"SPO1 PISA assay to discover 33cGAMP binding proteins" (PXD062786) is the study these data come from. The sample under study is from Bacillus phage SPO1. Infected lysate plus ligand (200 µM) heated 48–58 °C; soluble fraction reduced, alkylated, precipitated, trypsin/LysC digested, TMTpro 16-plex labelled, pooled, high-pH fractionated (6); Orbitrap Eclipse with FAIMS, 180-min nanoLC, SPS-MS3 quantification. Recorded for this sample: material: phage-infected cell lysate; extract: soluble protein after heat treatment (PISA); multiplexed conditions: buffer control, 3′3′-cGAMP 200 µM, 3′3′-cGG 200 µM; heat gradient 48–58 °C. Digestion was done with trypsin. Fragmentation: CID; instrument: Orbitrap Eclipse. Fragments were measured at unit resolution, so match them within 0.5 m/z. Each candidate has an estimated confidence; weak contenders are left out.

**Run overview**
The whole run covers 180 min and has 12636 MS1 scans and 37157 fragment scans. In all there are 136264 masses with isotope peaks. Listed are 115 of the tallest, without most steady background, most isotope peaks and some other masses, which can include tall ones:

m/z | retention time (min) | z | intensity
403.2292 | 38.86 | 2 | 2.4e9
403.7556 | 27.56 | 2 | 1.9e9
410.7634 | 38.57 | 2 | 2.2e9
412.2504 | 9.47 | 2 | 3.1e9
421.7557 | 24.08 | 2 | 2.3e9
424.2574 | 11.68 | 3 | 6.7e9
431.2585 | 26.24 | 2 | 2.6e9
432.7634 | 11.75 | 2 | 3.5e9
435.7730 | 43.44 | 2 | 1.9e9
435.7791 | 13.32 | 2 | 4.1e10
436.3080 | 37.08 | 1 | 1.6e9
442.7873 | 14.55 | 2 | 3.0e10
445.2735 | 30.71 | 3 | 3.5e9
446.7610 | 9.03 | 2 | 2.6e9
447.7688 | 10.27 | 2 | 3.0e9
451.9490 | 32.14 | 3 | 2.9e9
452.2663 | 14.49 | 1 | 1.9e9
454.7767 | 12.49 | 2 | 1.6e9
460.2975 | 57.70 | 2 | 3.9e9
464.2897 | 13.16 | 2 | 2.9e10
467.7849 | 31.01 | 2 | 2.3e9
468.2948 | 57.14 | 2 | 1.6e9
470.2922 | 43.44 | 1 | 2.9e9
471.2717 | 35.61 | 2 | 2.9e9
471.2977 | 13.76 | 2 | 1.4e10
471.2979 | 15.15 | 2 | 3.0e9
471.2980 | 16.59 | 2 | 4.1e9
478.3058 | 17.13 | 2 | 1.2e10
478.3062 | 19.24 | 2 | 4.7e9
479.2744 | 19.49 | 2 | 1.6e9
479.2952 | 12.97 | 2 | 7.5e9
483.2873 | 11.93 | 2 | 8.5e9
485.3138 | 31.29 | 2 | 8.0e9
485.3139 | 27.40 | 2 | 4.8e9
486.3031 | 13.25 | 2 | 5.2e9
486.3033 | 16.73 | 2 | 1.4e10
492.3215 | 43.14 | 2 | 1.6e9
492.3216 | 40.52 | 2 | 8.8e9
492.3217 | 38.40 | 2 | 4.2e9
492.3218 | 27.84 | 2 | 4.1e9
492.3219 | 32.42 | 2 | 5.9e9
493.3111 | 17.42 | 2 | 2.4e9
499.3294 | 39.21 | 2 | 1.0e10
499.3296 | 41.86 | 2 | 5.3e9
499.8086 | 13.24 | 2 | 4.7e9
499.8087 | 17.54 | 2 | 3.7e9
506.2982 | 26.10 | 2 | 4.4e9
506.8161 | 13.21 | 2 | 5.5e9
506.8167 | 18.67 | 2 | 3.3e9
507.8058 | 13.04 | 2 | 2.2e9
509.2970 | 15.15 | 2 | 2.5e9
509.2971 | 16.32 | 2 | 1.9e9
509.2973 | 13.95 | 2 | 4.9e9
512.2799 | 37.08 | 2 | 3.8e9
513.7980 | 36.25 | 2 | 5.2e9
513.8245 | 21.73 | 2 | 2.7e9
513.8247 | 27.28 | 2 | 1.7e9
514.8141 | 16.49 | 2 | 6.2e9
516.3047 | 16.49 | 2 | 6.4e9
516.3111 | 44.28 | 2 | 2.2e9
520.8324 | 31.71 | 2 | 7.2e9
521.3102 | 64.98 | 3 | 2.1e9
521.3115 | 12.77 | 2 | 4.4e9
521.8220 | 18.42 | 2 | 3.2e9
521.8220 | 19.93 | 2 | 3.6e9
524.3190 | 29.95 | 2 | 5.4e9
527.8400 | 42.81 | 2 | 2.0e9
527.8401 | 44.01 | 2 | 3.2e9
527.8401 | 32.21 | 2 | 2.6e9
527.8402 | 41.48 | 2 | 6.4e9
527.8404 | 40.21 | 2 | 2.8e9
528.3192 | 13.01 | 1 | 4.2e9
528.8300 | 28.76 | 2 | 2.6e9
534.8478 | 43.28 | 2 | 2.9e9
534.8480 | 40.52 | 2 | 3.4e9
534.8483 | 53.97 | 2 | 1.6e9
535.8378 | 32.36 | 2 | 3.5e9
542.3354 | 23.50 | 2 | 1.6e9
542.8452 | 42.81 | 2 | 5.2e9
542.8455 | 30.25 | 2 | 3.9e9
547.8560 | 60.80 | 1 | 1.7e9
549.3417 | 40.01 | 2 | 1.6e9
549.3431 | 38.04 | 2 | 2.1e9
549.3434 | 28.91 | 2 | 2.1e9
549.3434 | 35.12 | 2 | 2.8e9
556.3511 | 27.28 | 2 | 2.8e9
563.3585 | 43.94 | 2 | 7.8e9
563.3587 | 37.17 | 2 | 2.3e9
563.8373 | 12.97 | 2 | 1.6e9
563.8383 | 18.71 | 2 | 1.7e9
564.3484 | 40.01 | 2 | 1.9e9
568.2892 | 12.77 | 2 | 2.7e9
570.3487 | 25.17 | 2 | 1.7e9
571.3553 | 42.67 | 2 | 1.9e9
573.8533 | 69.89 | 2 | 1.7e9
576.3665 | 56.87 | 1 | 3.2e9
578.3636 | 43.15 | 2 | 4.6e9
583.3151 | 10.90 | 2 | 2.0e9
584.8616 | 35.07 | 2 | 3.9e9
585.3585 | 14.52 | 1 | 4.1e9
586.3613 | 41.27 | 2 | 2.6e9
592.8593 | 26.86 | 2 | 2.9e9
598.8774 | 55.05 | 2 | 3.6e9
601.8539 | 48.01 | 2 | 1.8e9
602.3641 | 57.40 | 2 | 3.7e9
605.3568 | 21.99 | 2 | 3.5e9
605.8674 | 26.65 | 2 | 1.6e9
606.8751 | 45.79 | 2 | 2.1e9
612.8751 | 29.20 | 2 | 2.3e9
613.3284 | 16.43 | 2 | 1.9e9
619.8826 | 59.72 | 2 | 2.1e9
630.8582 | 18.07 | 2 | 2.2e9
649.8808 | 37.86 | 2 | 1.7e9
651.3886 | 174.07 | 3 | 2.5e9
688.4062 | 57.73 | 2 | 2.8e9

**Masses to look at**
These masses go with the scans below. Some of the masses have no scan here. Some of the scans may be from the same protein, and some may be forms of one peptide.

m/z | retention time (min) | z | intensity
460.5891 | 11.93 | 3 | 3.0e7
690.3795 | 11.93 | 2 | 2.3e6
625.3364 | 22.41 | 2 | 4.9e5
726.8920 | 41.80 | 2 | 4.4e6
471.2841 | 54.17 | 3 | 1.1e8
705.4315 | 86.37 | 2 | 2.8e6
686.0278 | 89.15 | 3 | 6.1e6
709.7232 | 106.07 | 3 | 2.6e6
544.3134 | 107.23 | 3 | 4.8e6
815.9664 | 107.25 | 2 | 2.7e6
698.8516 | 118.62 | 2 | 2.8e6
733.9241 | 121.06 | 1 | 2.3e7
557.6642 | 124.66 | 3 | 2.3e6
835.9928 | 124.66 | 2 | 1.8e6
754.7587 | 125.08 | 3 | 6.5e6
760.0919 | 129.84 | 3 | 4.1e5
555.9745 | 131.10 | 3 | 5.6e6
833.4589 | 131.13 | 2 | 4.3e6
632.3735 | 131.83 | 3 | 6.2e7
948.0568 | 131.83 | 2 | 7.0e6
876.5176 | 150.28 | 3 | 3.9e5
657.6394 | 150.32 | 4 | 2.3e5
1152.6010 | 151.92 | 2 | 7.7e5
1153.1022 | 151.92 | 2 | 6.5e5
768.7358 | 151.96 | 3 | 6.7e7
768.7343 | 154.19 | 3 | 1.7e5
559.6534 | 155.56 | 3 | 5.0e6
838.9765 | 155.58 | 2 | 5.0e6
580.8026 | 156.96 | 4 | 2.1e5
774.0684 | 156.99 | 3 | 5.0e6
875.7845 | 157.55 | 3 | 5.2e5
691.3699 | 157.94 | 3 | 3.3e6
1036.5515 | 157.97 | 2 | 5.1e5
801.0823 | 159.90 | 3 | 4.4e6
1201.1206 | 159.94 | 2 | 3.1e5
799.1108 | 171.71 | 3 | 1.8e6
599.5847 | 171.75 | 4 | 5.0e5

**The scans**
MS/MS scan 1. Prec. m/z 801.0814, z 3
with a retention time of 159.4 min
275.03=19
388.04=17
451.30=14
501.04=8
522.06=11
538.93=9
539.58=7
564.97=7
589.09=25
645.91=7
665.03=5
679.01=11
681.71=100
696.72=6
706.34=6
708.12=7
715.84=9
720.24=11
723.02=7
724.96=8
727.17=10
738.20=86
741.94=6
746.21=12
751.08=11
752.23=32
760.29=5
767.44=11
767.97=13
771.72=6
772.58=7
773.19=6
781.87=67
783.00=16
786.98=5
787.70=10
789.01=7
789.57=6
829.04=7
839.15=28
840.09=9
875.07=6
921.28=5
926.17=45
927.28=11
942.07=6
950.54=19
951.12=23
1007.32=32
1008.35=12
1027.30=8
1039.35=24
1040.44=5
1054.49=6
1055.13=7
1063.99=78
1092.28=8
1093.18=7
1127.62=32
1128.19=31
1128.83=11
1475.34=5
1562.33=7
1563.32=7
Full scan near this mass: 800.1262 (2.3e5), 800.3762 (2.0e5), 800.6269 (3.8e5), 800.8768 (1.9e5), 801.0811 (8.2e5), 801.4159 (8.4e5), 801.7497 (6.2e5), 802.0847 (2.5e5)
Possible identities:
* (tmtpro)-GNQM(ox)PDDVNALSPQIIIGAQ, probability 90%
Annotation: 275.03: y3 +GAQ; 388.04: y4 +I; 501.04: y5 +I; 839.15: y8 +PQI; 926.17: y9 +S; 1039.35: y10 +L; 751.08: b4; 589.09: b8++; 681.71: b10++ +NA; 1475.34: b11 +L; 738.20: b11++; 1562.33: b12 +S; 781.87: b12++; 951.12: b15++ +PQI; 1007.32: b16++ +I; 1063.99: b17++ +I; 1127.62: b19++ +GA; 772.58: b12-H2O++; 840.09: y8 isotope; 927.28: y9 isotope; 1040.44: y10 isotope; 1563.32: b12 isotope

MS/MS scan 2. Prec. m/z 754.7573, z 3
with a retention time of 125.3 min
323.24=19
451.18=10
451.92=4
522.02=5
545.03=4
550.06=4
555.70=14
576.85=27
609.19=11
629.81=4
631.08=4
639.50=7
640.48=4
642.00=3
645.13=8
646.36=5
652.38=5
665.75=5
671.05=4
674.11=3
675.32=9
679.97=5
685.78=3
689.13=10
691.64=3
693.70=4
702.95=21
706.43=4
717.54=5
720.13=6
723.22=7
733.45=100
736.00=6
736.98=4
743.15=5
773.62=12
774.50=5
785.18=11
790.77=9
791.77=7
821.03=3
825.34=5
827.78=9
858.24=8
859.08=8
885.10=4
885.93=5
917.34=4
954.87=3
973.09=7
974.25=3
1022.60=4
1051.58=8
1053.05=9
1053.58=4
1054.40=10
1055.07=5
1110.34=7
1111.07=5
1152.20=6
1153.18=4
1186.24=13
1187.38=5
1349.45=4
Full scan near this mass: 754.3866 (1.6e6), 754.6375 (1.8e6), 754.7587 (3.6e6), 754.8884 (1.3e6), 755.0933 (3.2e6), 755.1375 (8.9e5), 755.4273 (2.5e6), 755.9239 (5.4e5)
Possible identities:
* (tmtpro)-ILVIDDHPAVM(ox)EGTK(tmtpro), probability 95%
Annotation: 451.18: y1 +K(tmtpro); 609.19: y3 +GT; 885.10: y5 +M(ox)E; 576.85: y8++ +PAV; 645.13: y9++ +H; 702.95: y10++ +D; 743.15: b4; 858.24: b5 +D; 1110.34: b7 +DH; 555.70: b7++; 689.13: b10++ +PAV; 827.78: b12++ +M(ox)E; 720.13: y4-H2O

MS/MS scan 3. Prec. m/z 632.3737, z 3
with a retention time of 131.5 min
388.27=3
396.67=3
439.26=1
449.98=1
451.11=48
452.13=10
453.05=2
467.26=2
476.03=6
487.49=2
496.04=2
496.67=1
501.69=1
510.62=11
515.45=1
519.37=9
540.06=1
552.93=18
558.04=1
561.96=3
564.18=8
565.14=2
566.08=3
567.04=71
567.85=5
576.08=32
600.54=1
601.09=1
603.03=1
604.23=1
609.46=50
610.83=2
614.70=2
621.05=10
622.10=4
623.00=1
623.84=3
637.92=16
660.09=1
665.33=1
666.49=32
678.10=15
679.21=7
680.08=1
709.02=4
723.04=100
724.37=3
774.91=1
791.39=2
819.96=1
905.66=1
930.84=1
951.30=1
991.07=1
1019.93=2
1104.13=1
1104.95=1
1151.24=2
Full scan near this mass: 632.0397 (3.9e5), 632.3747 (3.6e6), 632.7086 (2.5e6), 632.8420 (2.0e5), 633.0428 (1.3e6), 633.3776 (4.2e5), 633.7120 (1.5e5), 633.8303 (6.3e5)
Possible identities:
* (tmtpro)-NEVQTDLIGGIK(tmtpro), probability 99%
Annotation: 451.11: y1 +K(tmtpro); 564.18: y2 +I; 621.05: y3 +G; 678.10: y4 +G; 510.62: y7++ +DLI; 496.04: b6++; 552.93: b7++ +L; 609.46: b8++ +I; 637.92: b9++ +G; 666.49: b10++ +G; 723.04: b11++ +I; 452.13: y1 isotope; 565.14: y2 isotope; 622.10: y3 isotope; 679.21: y4 isotope

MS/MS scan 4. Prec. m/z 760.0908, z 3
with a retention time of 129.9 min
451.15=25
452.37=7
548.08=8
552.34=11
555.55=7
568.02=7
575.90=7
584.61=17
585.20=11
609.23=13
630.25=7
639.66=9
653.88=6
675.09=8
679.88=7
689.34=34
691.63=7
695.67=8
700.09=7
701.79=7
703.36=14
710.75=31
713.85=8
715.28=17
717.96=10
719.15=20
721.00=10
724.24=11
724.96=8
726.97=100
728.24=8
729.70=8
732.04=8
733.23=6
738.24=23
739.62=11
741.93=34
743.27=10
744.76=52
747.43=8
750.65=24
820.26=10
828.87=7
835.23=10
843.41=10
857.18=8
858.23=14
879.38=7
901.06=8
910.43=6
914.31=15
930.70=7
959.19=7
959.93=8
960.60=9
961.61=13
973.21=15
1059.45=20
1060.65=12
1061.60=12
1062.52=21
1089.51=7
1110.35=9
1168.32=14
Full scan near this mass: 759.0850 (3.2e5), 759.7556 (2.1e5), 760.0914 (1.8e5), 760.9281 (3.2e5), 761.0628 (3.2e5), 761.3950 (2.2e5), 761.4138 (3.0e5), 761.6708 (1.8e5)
Relative to scan 2, the neutral mass is about 16.00 Da heavier. Recurring here: that scan's b4, b5, b7, b10++, y1 and y3. Moved by the same mass, divided by the ion's charge: that scan's y8++ to 584.61, y10++ to 710.75.
Possible identities:
* (tmtpro)-ILVIDDHPAVM(diox)EGTK(tmtpro), probability 90%
Annotation: 451.15: y1 +K(tmtpro); 552.34: y2 +T; 609.23: y3 +G; 738.24: y4 +E; 1168.32: y8; 584.61: y8++; 710.75: y10++ +DH; 630.25: b3 +(tmtpro)-ILV; 743.27: b4 +I; 858.23: b5 +D; 1110.35: b7 +DH; 639.66: b9++ +PA; 689.34: b10++ +V; 835.23: b12++ +M(diox)E; 914.31: b14++ +GT

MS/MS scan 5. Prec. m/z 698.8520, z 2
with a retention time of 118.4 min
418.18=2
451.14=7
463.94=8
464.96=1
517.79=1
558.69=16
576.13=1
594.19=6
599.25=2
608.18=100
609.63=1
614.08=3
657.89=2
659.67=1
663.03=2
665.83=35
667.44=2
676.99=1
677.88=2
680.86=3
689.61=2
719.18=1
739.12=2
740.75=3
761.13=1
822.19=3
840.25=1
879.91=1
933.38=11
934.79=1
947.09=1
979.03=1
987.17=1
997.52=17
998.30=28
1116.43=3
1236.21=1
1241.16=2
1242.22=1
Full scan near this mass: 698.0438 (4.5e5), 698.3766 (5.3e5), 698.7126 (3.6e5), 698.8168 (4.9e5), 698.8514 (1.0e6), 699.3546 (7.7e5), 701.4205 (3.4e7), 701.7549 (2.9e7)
Possible identities:
* (tmtpro)-ISAYTM(ox)EVY, probability 90%
From: Gp34.64 (34.64, B6V310)
Annotation: 418.18: b1 +(tmtpro)-I; 739.12: b4 +SAY; 1116.43: b7 +TM(ox)E; 822.19: b5-H2O; 689.61: parent-H2O++

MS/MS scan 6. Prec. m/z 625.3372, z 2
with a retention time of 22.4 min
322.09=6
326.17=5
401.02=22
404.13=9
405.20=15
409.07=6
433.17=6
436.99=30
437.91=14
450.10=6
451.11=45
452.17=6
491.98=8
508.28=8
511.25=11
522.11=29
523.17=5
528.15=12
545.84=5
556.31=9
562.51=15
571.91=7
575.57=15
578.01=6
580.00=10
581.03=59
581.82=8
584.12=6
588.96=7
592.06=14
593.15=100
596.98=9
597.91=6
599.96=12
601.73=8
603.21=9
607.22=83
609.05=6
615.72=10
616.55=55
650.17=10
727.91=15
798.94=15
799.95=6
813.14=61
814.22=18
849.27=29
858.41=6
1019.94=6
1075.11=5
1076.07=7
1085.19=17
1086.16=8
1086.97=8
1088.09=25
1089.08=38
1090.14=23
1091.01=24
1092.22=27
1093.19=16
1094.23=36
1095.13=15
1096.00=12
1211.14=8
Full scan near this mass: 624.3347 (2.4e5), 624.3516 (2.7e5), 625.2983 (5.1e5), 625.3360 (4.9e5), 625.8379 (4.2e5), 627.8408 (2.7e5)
Possible identities:
* (tmtpro)-SSIQEPER, probability 85%
Annotation: 401.02: y3 +PER; 858.41: y7; 849.27: b5; 451.11: a2; 616.55: parent-H2O++

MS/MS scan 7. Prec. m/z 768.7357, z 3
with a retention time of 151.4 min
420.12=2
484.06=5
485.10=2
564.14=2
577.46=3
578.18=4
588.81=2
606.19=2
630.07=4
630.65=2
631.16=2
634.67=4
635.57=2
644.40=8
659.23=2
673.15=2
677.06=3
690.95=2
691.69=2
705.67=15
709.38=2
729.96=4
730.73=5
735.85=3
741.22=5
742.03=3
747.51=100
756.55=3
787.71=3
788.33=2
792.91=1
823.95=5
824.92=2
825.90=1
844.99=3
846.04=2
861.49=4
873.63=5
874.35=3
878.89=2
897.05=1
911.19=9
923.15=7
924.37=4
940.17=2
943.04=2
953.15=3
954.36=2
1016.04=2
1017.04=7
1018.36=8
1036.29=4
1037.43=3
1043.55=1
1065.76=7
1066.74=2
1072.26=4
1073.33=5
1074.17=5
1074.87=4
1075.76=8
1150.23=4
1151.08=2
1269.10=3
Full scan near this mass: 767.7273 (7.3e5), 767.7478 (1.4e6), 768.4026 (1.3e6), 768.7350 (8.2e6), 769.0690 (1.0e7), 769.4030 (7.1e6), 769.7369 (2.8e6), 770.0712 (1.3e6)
Possible identities:
* (tmtpro)-DVTGFVLGGHGDDM(ox)VPLVR, probability 99%
Annotation: 484.06: y4; 844.99: y7 +DM(ox)V; 1017.04: y9 +GD; 577.46: y10++ +H; 634.67: y12++ +GG; 677.06: b4; 823.95: b5 +F; 923.15: b6 +V; 1036.29: b7 +L; 1150.23: b9 +GG; 644.40: b10++ +H; 787.71: b13++ +GDD; 911.19: b15++ +M(ox)V; 485.10: y4 isotope; 824.92: b5 isotope; 1037.43: b7 isotope; 1151.08: b9 isotope

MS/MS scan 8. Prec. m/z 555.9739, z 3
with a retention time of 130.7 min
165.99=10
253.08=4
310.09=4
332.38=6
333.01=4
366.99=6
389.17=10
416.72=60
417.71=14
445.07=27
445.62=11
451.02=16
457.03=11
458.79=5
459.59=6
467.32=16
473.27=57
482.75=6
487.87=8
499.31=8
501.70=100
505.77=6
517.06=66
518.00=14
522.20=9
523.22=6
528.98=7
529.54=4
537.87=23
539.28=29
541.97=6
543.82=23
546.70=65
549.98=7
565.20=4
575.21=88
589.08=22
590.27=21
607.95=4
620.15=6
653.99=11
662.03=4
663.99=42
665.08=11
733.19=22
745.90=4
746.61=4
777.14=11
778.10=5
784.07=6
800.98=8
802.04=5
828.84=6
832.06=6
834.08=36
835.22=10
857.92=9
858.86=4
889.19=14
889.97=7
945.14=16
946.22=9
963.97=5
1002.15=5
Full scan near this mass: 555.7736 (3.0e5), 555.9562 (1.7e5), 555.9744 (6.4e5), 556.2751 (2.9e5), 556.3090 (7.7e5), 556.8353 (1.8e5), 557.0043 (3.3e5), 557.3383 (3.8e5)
Possible identities:
* (tmtpro)-EGEIVGIFPSGTR, probability 99%
Annotation: 333.01: y3 +GTR; 517.06: y5 +PS; 663.99: y6 +F; 332.38: y6++; 777.14: y7 +I; 389.17: y7++; 834.08: y8 +G; 467.32: y9++ +V; 620.15: b3 +(tmtpro)-EGE; 733.19: b4 +I; 889.19: b6 +VG; 445.07: b6++; 501.70: b7++ +I; 575.21: b8++ +F; 518.00: y5 isotope; 665.08: y6 isotope; 778.10: y7 isotope; 835.22: y8 isotope

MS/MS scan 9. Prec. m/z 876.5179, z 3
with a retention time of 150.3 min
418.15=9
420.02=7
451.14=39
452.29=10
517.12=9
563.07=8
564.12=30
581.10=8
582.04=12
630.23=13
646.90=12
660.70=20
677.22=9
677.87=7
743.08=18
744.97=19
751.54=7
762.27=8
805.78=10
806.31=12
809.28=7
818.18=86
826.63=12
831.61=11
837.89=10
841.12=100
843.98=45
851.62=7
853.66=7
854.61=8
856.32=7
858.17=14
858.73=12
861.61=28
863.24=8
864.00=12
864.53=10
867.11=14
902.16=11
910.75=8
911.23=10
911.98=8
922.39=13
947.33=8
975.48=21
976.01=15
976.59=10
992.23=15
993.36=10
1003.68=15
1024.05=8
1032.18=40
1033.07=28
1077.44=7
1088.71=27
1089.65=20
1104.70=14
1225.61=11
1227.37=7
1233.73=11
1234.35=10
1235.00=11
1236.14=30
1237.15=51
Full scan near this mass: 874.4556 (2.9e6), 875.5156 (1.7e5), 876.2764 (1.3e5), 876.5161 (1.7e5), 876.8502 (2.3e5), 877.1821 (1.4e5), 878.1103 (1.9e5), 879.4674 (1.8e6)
Possible identities:
* (tmtpro)-DTGNK(tmtpro)PVSLDSVELIK(tmtpro), probability 99%
Annotation: 451.14: y1 +K(tmtpro); 564.12: y2 +I; 677.22: y3 +L; 806.31: y4 +E; 992.23: y6 +SV; 1104.70: y15++; 420.02: b1 +(tmtpro)-D; 563.07: b5++; 660.70: b7++ +PV; 818.18: b10++ +SLD; 911.23: b12++ +SV; 976.01: b13++ +E; 1032.18: b14++ +L; 809.28: b10-H2O++; 452.29: y1 isotope; 993.36: y6 isotope

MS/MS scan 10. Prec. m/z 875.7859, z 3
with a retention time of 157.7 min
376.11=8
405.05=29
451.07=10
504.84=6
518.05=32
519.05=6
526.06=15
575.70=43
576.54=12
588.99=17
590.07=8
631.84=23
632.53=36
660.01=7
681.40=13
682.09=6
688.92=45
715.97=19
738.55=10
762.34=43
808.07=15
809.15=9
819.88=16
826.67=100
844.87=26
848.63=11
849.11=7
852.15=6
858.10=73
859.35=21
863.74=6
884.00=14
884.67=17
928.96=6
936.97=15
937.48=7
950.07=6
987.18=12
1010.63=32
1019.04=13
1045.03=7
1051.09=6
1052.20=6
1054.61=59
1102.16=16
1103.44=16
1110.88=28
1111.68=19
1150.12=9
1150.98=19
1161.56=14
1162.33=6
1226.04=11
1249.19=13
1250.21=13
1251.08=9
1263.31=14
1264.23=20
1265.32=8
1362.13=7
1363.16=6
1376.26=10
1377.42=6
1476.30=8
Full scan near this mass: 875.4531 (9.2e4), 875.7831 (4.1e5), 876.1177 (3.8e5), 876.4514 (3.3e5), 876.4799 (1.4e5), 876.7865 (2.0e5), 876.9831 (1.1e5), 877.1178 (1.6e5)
Possible identities:
* (tmtpro)-ALM(ox)TNAEVIIM(ox)DEPTAALTER, probability 99%
Annotation: 405.05: y3 +TER; 518.05: y4 +L; 588.99: y5 +A; 660.01: y6 +A; 858.10: y8 +PT; 987.18: y9 +E; 1249.19: y11 +M(ox)D; 681.40: y12++ +I; 738.55: y13++ +I; 852.15: y15++ +EV; 376.11: b1 +(tmtpro)-A; 1051.09: b7; 575.70: b8++ +V; 1263.31: b9 +I; 688.92: b10++ +I; 762.34: b11++ +M(ox); 819.88: b12++ +D; 884.67: b13++ +E; 1019.04: b16++ +PTA; 1054.61: b17++ +A; 1110.88: b18++ +L; 1161.56: b19++ +T; 1226.04: b20++ +E; 1102.16: y10 or b18-H2O++; 519.05: y4 isotope; 590.07: y5 isotope; 1250.21: y11 isotope

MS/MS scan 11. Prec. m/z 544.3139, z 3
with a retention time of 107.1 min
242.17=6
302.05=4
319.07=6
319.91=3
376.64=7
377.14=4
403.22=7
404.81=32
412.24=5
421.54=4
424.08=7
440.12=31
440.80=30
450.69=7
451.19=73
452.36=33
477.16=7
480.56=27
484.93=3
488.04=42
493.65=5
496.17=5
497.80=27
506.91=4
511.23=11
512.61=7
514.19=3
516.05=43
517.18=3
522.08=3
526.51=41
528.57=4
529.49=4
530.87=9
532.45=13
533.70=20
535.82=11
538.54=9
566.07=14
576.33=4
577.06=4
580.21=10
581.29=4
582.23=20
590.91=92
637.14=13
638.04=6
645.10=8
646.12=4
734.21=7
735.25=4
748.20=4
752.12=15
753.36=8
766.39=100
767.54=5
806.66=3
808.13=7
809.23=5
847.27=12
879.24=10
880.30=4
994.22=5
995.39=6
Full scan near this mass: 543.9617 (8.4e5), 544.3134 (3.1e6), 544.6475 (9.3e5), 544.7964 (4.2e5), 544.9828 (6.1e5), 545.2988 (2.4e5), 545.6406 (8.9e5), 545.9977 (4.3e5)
Possible identities:
* (tmtpro)-LINYADGEK(tmtpro), probability 99%
Annotation: 451.19: y1 +K(tmtpro); 580.21: y2 +E; 637.14: y3 +G; 752.12: y4 +D; 376.64: y4++; 412.24: y5++ +A; 493.65: y6++ +Y; 645.10: b3 +(tmtpro)-LIN; 404.81: b4++ +Y; 879.24: b5 +A; 440.12: b5++; 994.22: b6 +D; 497.80: b6++; 526.51: b7++ +G; 590.91: b8++ +E; 538.54: parent-H2O+++; 581.29: y2 isotope; 638.04: y3 isotope; 646.12: b3 isotope; 880.30: b5 isotope

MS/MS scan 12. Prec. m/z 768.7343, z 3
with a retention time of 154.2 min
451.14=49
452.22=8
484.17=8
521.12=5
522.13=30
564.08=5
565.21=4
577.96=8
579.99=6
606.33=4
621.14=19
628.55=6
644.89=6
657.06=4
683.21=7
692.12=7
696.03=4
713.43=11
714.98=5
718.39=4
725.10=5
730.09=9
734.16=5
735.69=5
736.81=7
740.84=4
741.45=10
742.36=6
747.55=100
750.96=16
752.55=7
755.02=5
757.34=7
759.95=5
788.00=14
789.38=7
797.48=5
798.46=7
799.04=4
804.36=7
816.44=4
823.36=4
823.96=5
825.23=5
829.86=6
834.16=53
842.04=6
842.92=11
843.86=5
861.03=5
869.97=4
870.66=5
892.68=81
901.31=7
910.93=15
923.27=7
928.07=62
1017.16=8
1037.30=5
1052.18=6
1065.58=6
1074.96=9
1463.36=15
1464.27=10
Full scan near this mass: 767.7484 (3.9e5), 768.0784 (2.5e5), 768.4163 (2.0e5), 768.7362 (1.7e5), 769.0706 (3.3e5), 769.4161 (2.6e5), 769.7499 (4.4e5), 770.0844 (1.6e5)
The same precursor as scan 7, but 3 min later. Recurring here: that scan's b6, b13++, b15++, y4 and y9.
Possible identities:
* (tmtpro)-DVTGFVLGGHGDDM(ox)VPLVR, probability 95%
Annotation: 484.17: y4; 1017.16: y9; 577.96: y10++ +H; 606.33: y11++ +G; 740.84: y14++ +VLG; 842.92: y16++ +GF; 923.27: b6; 788.00: b13++; 910.93: b15++ +M(ox)V; 1463.36: y14-NH3; 730.09: y6 or b12++; 834.16: y16-NH3++ or y16-H2O++; 1464.27: y14-NH3 isotope

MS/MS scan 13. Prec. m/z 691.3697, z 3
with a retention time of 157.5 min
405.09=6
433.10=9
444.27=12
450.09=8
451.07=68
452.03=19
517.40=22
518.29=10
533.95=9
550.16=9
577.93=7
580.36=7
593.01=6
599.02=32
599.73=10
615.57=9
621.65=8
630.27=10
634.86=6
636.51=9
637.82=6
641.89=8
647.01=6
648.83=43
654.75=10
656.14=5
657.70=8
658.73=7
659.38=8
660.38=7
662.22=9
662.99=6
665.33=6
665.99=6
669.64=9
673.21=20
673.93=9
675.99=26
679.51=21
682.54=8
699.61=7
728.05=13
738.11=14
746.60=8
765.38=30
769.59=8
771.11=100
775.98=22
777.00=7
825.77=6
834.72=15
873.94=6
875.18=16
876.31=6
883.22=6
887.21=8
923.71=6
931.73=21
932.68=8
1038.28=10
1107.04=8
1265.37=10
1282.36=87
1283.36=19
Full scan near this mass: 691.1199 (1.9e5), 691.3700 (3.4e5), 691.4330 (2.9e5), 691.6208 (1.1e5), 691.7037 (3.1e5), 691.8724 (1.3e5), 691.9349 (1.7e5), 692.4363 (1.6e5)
Possible identities:
* (tmtpro)-VILQEFYVNQETER, probability 99%
Annotation: 405.09: y3 +TER; 533.95: y4 +E; 662.22: y5 +Q; 775.98: y6 +N; 875.18: y7 +V; 1038.28: y8 +Y; 593.01: y9++ +F; 657.70: y10++ +E; 630.27: b3 +(tmtpro)-VIL; 887.21: b5 +QE; 444.27: b5++; 599.02: b7++ +FY; 648.83: b8++ +V; 834.72: y13++ or b11++; 777.00: y6 isotope; 876.31: y7 isotope

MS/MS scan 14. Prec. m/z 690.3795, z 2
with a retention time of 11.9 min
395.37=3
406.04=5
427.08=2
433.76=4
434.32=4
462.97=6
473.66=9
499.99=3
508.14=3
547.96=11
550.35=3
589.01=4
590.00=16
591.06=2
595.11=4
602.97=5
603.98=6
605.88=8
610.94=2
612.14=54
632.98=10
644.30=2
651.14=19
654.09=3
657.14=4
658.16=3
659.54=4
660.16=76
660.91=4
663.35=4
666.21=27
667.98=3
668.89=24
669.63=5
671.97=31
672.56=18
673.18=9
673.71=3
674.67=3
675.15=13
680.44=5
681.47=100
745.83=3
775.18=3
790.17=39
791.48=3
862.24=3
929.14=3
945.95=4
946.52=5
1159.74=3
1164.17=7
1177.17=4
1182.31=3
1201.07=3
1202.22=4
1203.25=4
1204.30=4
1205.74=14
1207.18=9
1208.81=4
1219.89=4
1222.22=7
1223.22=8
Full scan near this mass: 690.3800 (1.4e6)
Possible identities:
* (tmtpro)-ERPSSISGSR, probability 85%
Annotation: 790.17: y8; 473.66: y9++ +R; 590.00: b2 +(tmtpro)-ER; 589.01: y6-NH3; 675.15: y7-H2O; 681.47: parent-H2O++; 591.06: b2 isotope

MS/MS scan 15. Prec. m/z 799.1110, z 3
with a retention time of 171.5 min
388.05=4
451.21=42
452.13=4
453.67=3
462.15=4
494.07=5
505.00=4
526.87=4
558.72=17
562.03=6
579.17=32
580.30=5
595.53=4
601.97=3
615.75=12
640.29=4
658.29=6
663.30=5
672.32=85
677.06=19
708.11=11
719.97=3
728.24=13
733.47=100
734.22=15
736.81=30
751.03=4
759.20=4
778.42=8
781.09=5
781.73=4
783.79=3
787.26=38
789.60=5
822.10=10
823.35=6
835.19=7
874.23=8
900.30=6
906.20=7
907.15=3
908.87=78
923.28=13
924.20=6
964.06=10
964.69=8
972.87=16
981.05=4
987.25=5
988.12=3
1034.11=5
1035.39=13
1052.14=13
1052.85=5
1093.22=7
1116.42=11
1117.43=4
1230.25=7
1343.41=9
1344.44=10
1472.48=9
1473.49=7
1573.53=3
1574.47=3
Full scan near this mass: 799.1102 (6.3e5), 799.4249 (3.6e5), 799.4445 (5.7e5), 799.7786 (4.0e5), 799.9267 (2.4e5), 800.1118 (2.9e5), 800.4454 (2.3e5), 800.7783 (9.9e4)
Possible identities:
* (tmtpro)-LVELDLENIETNEQK(tmtpro), probability 99%
From: Gp34.64 (34.64, B6V310)
Annotation: 451.21: y1 +K(tmtpro); 579.17: y2 +Q; 708.11: y3 +E; 822.10: y4 +N; 923.28: y5 +T; 462.15: y5++; 1052.14: y6 +E; 640.29: y8++ +NI; 759.20: b4; 874.23: b5 +D; 987.25: b6 +L; 1116.42: b7 +E; 558.72: b7++; 1230.25: b8 +N; 615.75: b8++; 1343.41: b9 +I; 672.32: b9++; 1472.48: b10 +E; 736.81: b10++; 1573.53: b11 +T; 787.26: b11++; 908.87: b13++ +NE; 972.87: b14++ +Q; 562.03: y2-NH3; 906.20: y5-NH3; 1035.39: y6-NH3; 663.30: b9-H2O++; 778.42: b11-H2O++; 835.19: b12-H2O++; 964.06: b14-H2O++; 728.24: b10-H2O++ or b10-NH3++; 452.13: y1 isotope; 580.30: y2 isotope; 907.15: y5-NH3 isotope; 924.20: y5 isotope; 988.12: b6 isotope; 1117.43: b7 isotope; 1344.44: b9 isotope; 1473.49: b10 isotope; 1574.47: b11 isotope

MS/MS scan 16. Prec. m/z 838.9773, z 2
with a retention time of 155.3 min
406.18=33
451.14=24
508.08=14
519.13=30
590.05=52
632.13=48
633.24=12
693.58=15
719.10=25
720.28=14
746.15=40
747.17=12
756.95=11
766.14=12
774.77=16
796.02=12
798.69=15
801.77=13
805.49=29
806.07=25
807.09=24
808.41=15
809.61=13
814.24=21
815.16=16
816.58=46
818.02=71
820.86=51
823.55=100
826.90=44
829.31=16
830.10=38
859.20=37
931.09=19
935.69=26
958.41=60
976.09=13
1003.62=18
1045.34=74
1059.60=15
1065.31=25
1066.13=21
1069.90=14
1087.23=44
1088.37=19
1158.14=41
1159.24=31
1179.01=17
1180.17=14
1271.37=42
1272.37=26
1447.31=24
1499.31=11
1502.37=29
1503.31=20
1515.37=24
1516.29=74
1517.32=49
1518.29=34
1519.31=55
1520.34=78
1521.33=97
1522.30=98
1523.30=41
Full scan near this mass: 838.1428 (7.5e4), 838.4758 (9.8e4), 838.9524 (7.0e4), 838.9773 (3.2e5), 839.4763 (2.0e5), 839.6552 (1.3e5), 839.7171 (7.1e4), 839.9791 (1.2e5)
Possible identities:
* (tmtpro)-TIINLVENTAER, probability 99%
Annotation: 590.05: y5; 719.10: y6 +E; 818.02: y7 +V; 931.09: y8 +L; 1045.34: y9 +N; 1158.14: y10 +I; 1271.37: y11 +I; 406.18: b1 +(tmtpro)-T; 519.13: b2 +I; 632.13: b3 +I; 746.15: b4 +N; 859.20: b5 +L; 958.41: b6 +V; 1087.23: b7 +E; 1502.37: b11; 830.10: parent-H2O++; 633.24: b3 isotope; 720.28: y6 isotope; 747.17: b4 isotope; 1088.37: b7 isotope; 1159.24: y10 isotope; 1272.37: y11 isotope; 1503.31: b11 isotope

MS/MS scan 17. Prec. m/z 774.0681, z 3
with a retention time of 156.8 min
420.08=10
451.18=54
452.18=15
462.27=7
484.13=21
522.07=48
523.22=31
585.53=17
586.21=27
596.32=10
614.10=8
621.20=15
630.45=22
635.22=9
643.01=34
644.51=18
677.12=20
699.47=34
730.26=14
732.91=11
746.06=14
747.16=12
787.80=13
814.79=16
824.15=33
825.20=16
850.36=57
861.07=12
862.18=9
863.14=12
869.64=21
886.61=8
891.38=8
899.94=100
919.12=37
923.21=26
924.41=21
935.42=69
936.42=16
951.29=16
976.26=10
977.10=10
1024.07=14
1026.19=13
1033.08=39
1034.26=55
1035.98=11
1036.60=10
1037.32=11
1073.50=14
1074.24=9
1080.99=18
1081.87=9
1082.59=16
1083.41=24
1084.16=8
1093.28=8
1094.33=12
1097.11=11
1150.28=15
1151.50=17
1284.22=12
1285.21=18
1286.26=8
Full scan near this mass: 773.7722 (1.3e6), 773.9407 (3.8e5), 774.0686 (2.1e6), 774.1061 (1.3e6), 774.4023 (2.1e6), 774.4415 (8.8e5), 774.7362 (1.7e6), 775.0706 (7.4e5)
Against scan 7, this peptide measures about 16.00 Da heavier. The peaks in common include that scan's b4, b5, b6, b9, b10++, b13++ and y4. Moved by the same mass, divided by the ion's charge: that scan's b15++ to 919.12, y7 to 861.07, y9 to 1033.08, y10++ to 585.53, y12++ to 643.01.
Possible identities:
* (tmtpro)-DVTGFVLGGHGDDM(diox)VPLVR, probability 90%
Annotation: 484.13: y4; 746.06: y6 +M(diox)V; 861.07: y7 +D; 976.26: y8 +D; 1033.08: y9 +G; 585.53: y10++ +H; 614.10: y11++ +G; 1284.22: y12 +G; 643.01: y12++; 699.47: y13++ +L; 420.08: b1 +(tmtpro)-D; 677.12: b4 +VTG; 824.15: b5 +F; 923.21: b6 +V; 462.27: b6++; 1093.28: b8 +LG; 1150.28: b9 +G; 644.51: b10++ +H; 730.26: b12++ +GD; 787.80: b13++ +D; 869.64: b14++ +M(diox); 919.12: b15++ +V; 1024.07: b17++ +PL; 1073.50: b18++ +V; 635.22: b10-H2O++; 825.20: b5 isotope

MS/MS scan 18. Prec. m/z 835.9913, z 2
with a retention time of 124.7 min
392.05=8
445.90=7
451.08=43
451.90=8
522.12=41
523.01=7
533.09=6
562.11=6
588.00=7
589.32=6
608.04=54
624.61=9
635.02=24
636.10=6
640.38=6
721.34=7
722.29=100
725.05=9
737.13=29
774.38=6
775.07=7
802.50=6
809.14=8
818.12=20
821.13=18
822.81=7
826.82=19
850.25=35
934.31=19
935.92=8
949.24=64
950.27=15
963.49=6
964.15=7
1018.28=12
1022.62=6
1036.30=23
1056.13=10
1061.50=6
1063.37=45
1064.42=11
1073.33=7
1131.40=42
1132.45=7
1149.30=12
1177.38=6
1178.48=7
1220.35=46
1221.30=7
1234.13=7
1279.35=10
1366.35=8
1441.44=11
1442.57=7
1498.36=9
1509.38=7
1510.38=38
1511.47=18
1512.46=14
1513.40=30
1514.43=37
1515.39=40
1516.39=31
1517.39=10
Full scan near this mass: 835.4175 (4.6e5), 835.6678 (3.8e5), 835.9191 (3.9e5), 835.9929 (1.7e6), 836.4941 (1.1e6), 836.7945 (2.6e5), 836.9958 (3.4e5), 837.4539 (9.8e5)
Possible identities:
* (tmtpro)-STDELVSLAK(tmtpro), probability 99%
Annotation: 451.08: y1 +K(tmtpro); 522.12: y2 +A; 635.02: y3 +L; 722.29: y4 +S; 821.13: y5 +V; 934.31: y6 +L; 1063.37: y7 +E; 1178.48: y8 +D; 1279.35: y9 +T; 392.05: b1 +(tmtpro)-S; 608.04: b3 +TD; 737.13: b4 +E; 850.25: b5 +L; 949.24: b6 +V; 1036.30: b7 +S; 1149.30: b8 +L; 1220.35: b9 +A; 1018.28: b7-H2O; 1131.40: b8-H2O; 826.82: parent-H2O++; 451.90: y1 isotope; 523.01: y2 isotope; 636.10: y3 isotope; 950.27: b6 isotope; 1064.42: y7 isotope; 1132.45: b8-H2O isotope; 1221.30: b9 isotope

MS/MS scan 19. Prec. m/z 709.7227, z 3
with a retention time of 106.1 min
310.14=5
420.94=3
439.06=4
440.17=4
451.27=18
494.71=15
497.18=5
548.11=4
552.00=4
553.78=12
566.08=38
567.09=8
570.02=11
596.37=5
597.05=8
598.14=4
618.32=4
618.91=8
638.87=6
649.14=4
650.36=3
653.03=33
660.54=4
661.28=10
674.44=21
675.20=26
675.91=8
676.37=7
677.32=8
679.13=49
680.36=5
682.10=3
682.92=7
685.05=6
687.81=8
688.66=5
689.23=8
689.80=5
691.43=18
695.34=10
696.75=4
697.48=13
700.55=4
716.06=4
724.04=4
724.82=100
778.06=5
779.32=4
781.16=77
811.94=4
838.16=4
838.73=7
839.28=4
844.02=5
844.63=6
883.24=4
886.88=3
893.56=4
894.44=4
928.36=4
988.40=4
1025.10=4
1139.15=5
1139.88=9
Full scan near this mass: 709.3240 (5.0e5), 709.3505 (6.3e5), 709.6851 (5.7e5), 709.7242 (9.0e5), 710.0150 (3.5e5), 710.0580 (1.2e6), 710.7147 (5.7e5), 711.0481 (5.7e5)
Possible identities:
* (tmtpro)-M(ox)TTENQNPLVLDK(tmtpro), probability 95%
Annotation: 451.27: y1 +K(tmtpro); 566.08: y2 +D; 679.13: y3 +L; 494.71: y6++ +PLV; 552.00: y7++ +N; 570.02: b7++; 618.91: b8++ +P; 675.20: b9++ +L; 724.82: b10++ +V; 781.16: b11++ +L; 661.28: y3-H2O; 567.09: y2 isotope

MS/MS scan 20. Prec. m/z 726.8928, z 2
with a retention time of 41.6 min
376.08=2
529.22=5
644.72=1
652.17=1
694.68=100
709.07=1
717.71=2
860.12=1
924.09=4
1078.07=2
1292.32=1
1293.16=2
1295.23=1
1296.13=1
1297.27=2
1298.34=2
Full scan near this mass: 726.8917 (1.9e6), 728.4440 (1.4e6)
Possible identities:
* (tmtpro)-TQM(ox)QDIIAGR, probability 60%
Annotation: 529.22: y5; 924.09: b5

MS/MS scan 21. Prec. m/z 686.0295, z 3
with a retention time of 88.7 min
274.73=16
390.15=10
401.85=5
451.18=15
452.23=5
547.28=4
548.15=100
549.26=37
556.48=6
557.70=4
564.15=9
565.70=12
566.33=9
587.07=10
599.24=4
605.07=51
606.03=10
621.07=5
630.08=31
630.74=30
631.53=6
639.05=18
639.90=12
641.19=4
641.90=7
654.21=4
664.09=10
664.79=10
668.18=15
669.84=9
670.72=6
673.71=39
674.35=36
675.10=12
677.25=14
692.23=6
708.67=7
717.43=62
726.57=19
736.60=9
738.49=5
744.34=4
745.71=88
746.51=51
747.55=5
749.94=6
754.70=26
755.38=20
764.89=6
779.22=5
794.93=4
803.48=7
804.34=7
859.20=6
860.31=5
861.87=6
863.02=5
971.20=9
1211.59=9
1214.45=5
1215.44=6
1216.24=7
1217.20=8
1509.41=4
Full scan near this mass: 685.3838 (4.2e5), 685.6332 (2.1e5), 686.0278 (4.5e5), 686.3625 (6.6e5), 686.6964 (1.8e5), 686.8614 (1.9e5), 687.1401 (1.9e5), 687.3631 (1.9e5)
Possible identities:
* (tmtpro)-DLYYSTTESSGPK(tmtpro), probability 99%
Annotation: 451.18: y1 +K(tmtpro); 548.15: y2 +P; 274.73: y2++; 605.07: y3 +G; 692.23: y4 +S; 779.22: y5 +S; 390.15: y5++; 599.24: y9++; 859.20: b4; 639.05: b8++; 726.57: b10++ +SS; 754.70: b11++ +G; 803.48: b12++ +P; 587.07: y3-H2O; 675.10: y4-NH3; 565.70: b7-H2O++; 630.08: b8-H2O++; 673.71: b9-H2O++; 717.43: b10-H2O++; 745.71: b11-H2O++; 668.18: a3; 452.23: y1 isotope; 549.26: y2 isotope; 606.03: y3 isotope

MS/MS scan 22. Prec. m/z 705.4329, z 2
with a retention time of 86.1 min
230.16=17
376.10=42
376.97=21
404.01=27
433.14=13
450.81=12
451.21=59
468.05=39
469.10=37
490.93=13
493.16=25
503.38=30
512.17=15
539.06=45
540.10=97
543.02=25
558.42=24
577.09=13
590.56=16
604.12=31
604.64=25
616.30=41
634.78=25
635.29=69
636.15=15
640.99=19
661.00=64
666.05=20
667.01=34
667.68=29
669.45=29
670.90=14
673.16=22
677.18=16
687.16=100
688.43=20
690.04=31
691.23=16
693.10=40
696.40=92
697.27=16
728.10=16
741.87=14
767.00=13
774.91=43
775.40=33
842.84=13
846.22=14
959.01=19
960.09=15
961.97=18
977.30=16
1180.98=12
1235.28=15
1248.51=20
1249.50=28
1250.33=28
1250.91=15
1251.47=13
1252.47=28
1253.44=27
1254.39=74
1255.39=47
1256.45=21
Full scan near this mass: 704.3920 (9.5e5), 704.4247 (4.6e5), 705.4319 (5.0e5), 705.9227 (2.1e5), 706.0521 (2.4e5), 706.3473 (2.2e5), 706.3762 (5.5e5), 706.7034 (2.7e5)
Possible identities:
* (tmtpro)-QNLDALK(tmtpro), probability 90%
Annotation: 451.21: y1 +K(tmtpro); 635.29: y3 +AL; 376.10: y4++ +D; 977.30: y6 +NL; 433.14: b1 +(tmtpro)-Q; 775.40: b4 +NLD; 846.22: b5 +A; 696.40: parent-H2O++; 636.15: y3 isotope

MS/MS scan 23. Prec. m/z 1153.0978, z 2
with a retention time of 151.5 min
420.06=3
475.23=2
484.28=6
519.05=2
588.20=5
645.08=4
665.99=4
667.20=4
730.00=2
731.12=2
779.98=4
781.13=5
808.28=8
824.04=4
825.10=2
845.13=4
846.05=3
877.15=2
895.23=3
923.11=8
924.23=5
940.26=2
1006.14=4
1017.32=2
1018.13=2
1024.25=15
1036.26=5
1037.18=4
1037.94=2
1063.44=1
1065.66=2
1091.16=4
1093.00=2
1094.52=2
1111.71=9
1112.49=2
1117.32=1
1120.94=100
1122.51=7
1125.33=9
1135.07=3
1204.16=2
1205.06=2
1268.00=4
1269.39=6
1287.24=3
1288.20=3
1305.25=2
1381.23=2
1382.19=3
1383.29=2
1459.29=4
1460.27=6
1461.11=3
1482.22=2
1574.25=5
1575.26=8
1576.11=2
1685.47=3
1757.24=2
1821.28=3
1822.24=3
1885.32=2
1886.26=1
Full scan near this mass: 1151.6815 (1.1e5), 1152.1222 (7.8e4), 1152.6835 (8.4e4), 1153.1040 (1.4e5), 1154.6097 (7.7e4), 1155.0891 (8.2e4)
Possible identities:
* (tmtpro)-DVTGFVLGGHGDDM(ox)VPLVR as its M+1 isotope, probability 99%
Annotation: 730.00: y6; 845.13: y7 +D; 1017.32: y9 +GD; 420.06: b1 +(tmtpro)-D; 519.05: b2 +V; 824.04: b5 +TGF; 923.11: b6 +V; 1036.26: b7 +L; 1287.24: b10 +GGH; 1459.29: b12 +GD; 1269.39: b10-H2O; 895.23: a6; 825.10: b5 isotope; 924.23: b6 isotope; 1018.13: y9 isotope; 1037.18: b7 isotope; 1288.20: b10 isotope

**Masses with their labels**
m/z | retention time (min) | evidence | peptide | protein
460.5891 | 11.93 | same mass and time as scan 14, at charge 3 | (tmtpro)-ERPSSISGSR | -
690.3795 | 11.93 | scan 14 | (tmtpro)-ERPSSISGSR | -
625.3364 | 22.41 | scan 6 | (tmtpro)-SSIQEPER | -
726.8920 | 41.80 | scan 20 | (tmtpro)-TQM(ox)QDIIAGR (uncertain) | -
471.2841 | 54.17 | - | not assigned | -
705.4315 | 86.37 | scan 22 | (tmtpro)-QNLDALK(tmtpro) | -
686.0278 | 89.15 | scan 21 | (tmtpro)-DLYYSTTESSGPK(tmtpro) | -
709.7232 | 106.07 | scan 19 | (tmtpro)-M(ox)TTENQNPLVLDK(tmtpro) | -
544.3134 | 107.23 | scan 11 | (tmtpro)-LINYADGEK(tmtpro) | -
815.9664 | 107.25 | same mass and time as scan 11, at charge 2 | (tmtpro)-LINYADGEK(tmtpro) | -
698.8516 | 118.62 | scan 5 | (tmtpro)-ISAYTM(ox)EVY | Gp34.64 (B6V310)
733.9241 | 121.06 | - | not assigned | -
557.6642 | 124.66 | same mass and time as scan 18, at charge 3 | (tmtpro)-STDELVSLAK(tmtpro) | -
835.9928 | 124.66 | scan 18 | (tmtpro)-STDELVSLAK(tmtpro) | -
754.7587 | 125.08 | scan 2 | (tmtpro)-ILVIDDHPAVM(ox)EGTK(tmtpro) | -
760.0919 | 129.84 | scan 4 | (tmtpro)-ILVIDDHPAVM(diox)EGTK(tmtpro) | -
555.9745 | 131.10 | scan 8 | (tmtpro)-EGEIVGIFPSGTR | -
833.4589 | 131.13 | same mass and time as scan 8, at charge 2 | (tmtpro)-EGEIVGIFPSGTR | -
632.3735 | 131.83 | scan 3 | (tmtpro)-NEVQTDLIGGIK(tmtpro) | -
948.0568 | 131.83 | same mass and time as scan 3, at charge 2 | (tmtpro)-NEVQTDLIGGIK(tmtpro) | -
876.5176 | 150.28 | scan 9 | (tmtpro)-DTGNK(tmtpro)PVSLDSVELIK(tmtpro) | -
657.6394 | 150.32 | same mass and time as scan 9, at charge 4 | (tmtpro)-DTGNK(tmtpro)PVSLDSVELIK(tmtpro) | -
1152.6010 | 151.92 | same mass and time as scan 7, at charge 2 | (tmtpro)-DVTGFVLGGHGDDM(ox)VPLVR | -
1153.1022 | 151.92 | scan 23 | (tmtpro)-DVTGFVLGGHGDDM(ox)VPLVR as its M+1 isotope | -
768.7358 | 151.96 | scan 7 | (tmtpro)-DVTGFVLGGHGDDM(ox)VPLVR | -
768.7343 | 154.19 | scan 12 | (tmtpro)-DVTGFVLGGHGDDM(ox)VPLVR | -
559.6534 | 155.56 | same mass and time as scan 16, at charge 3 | (tmtpro)-TIINLVENTAER | -
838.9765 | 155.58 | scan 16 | (tmtpro)-TIINLVENTAER | -
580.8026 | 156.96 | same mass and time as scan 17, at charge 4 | (tmtpro)-DVTGFVLGGHGDDM(diox)VPLVR | -
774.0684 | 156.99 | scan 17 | (tmtpro)-DVTGFVLGGHGDDM(diox)VPLVR | -
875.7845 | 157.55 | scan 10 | (tmtpro)-ALM(ox)TNAEVIIM(ox)DEPTAALTER | -
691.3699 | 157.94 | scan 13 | (tmtpro)-VILQEFYVNQETER | -
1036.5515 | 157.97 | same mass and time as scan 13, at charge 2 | (tmtpro)-VILQEFYVNQETER | -
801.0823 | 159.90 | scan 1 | (tmtpro)-GNQM(ox)PDDVNALSPQIIIGAQ | -
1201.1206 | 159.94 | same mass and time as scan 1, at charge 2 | (tmtpro)-GNQM(ox)PDDVNALSPQIIIGAQ | -
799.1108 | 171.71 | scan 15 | (tmtpro)-LVELDLENIETNEQK(tmtpro) | Gp34.64 (B6V310)
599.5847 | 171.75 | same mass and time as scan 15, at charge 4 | (tmtpro)-LVELDLENIETNEQK(tmtpro) | Gp34.64 (B6V310)

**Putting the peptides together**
- Scans 5 and 15: 2 peptides of Gp34.64 (34.64, B6V310). These scans cover residues 104-118 and 128-136 of its 136 residues.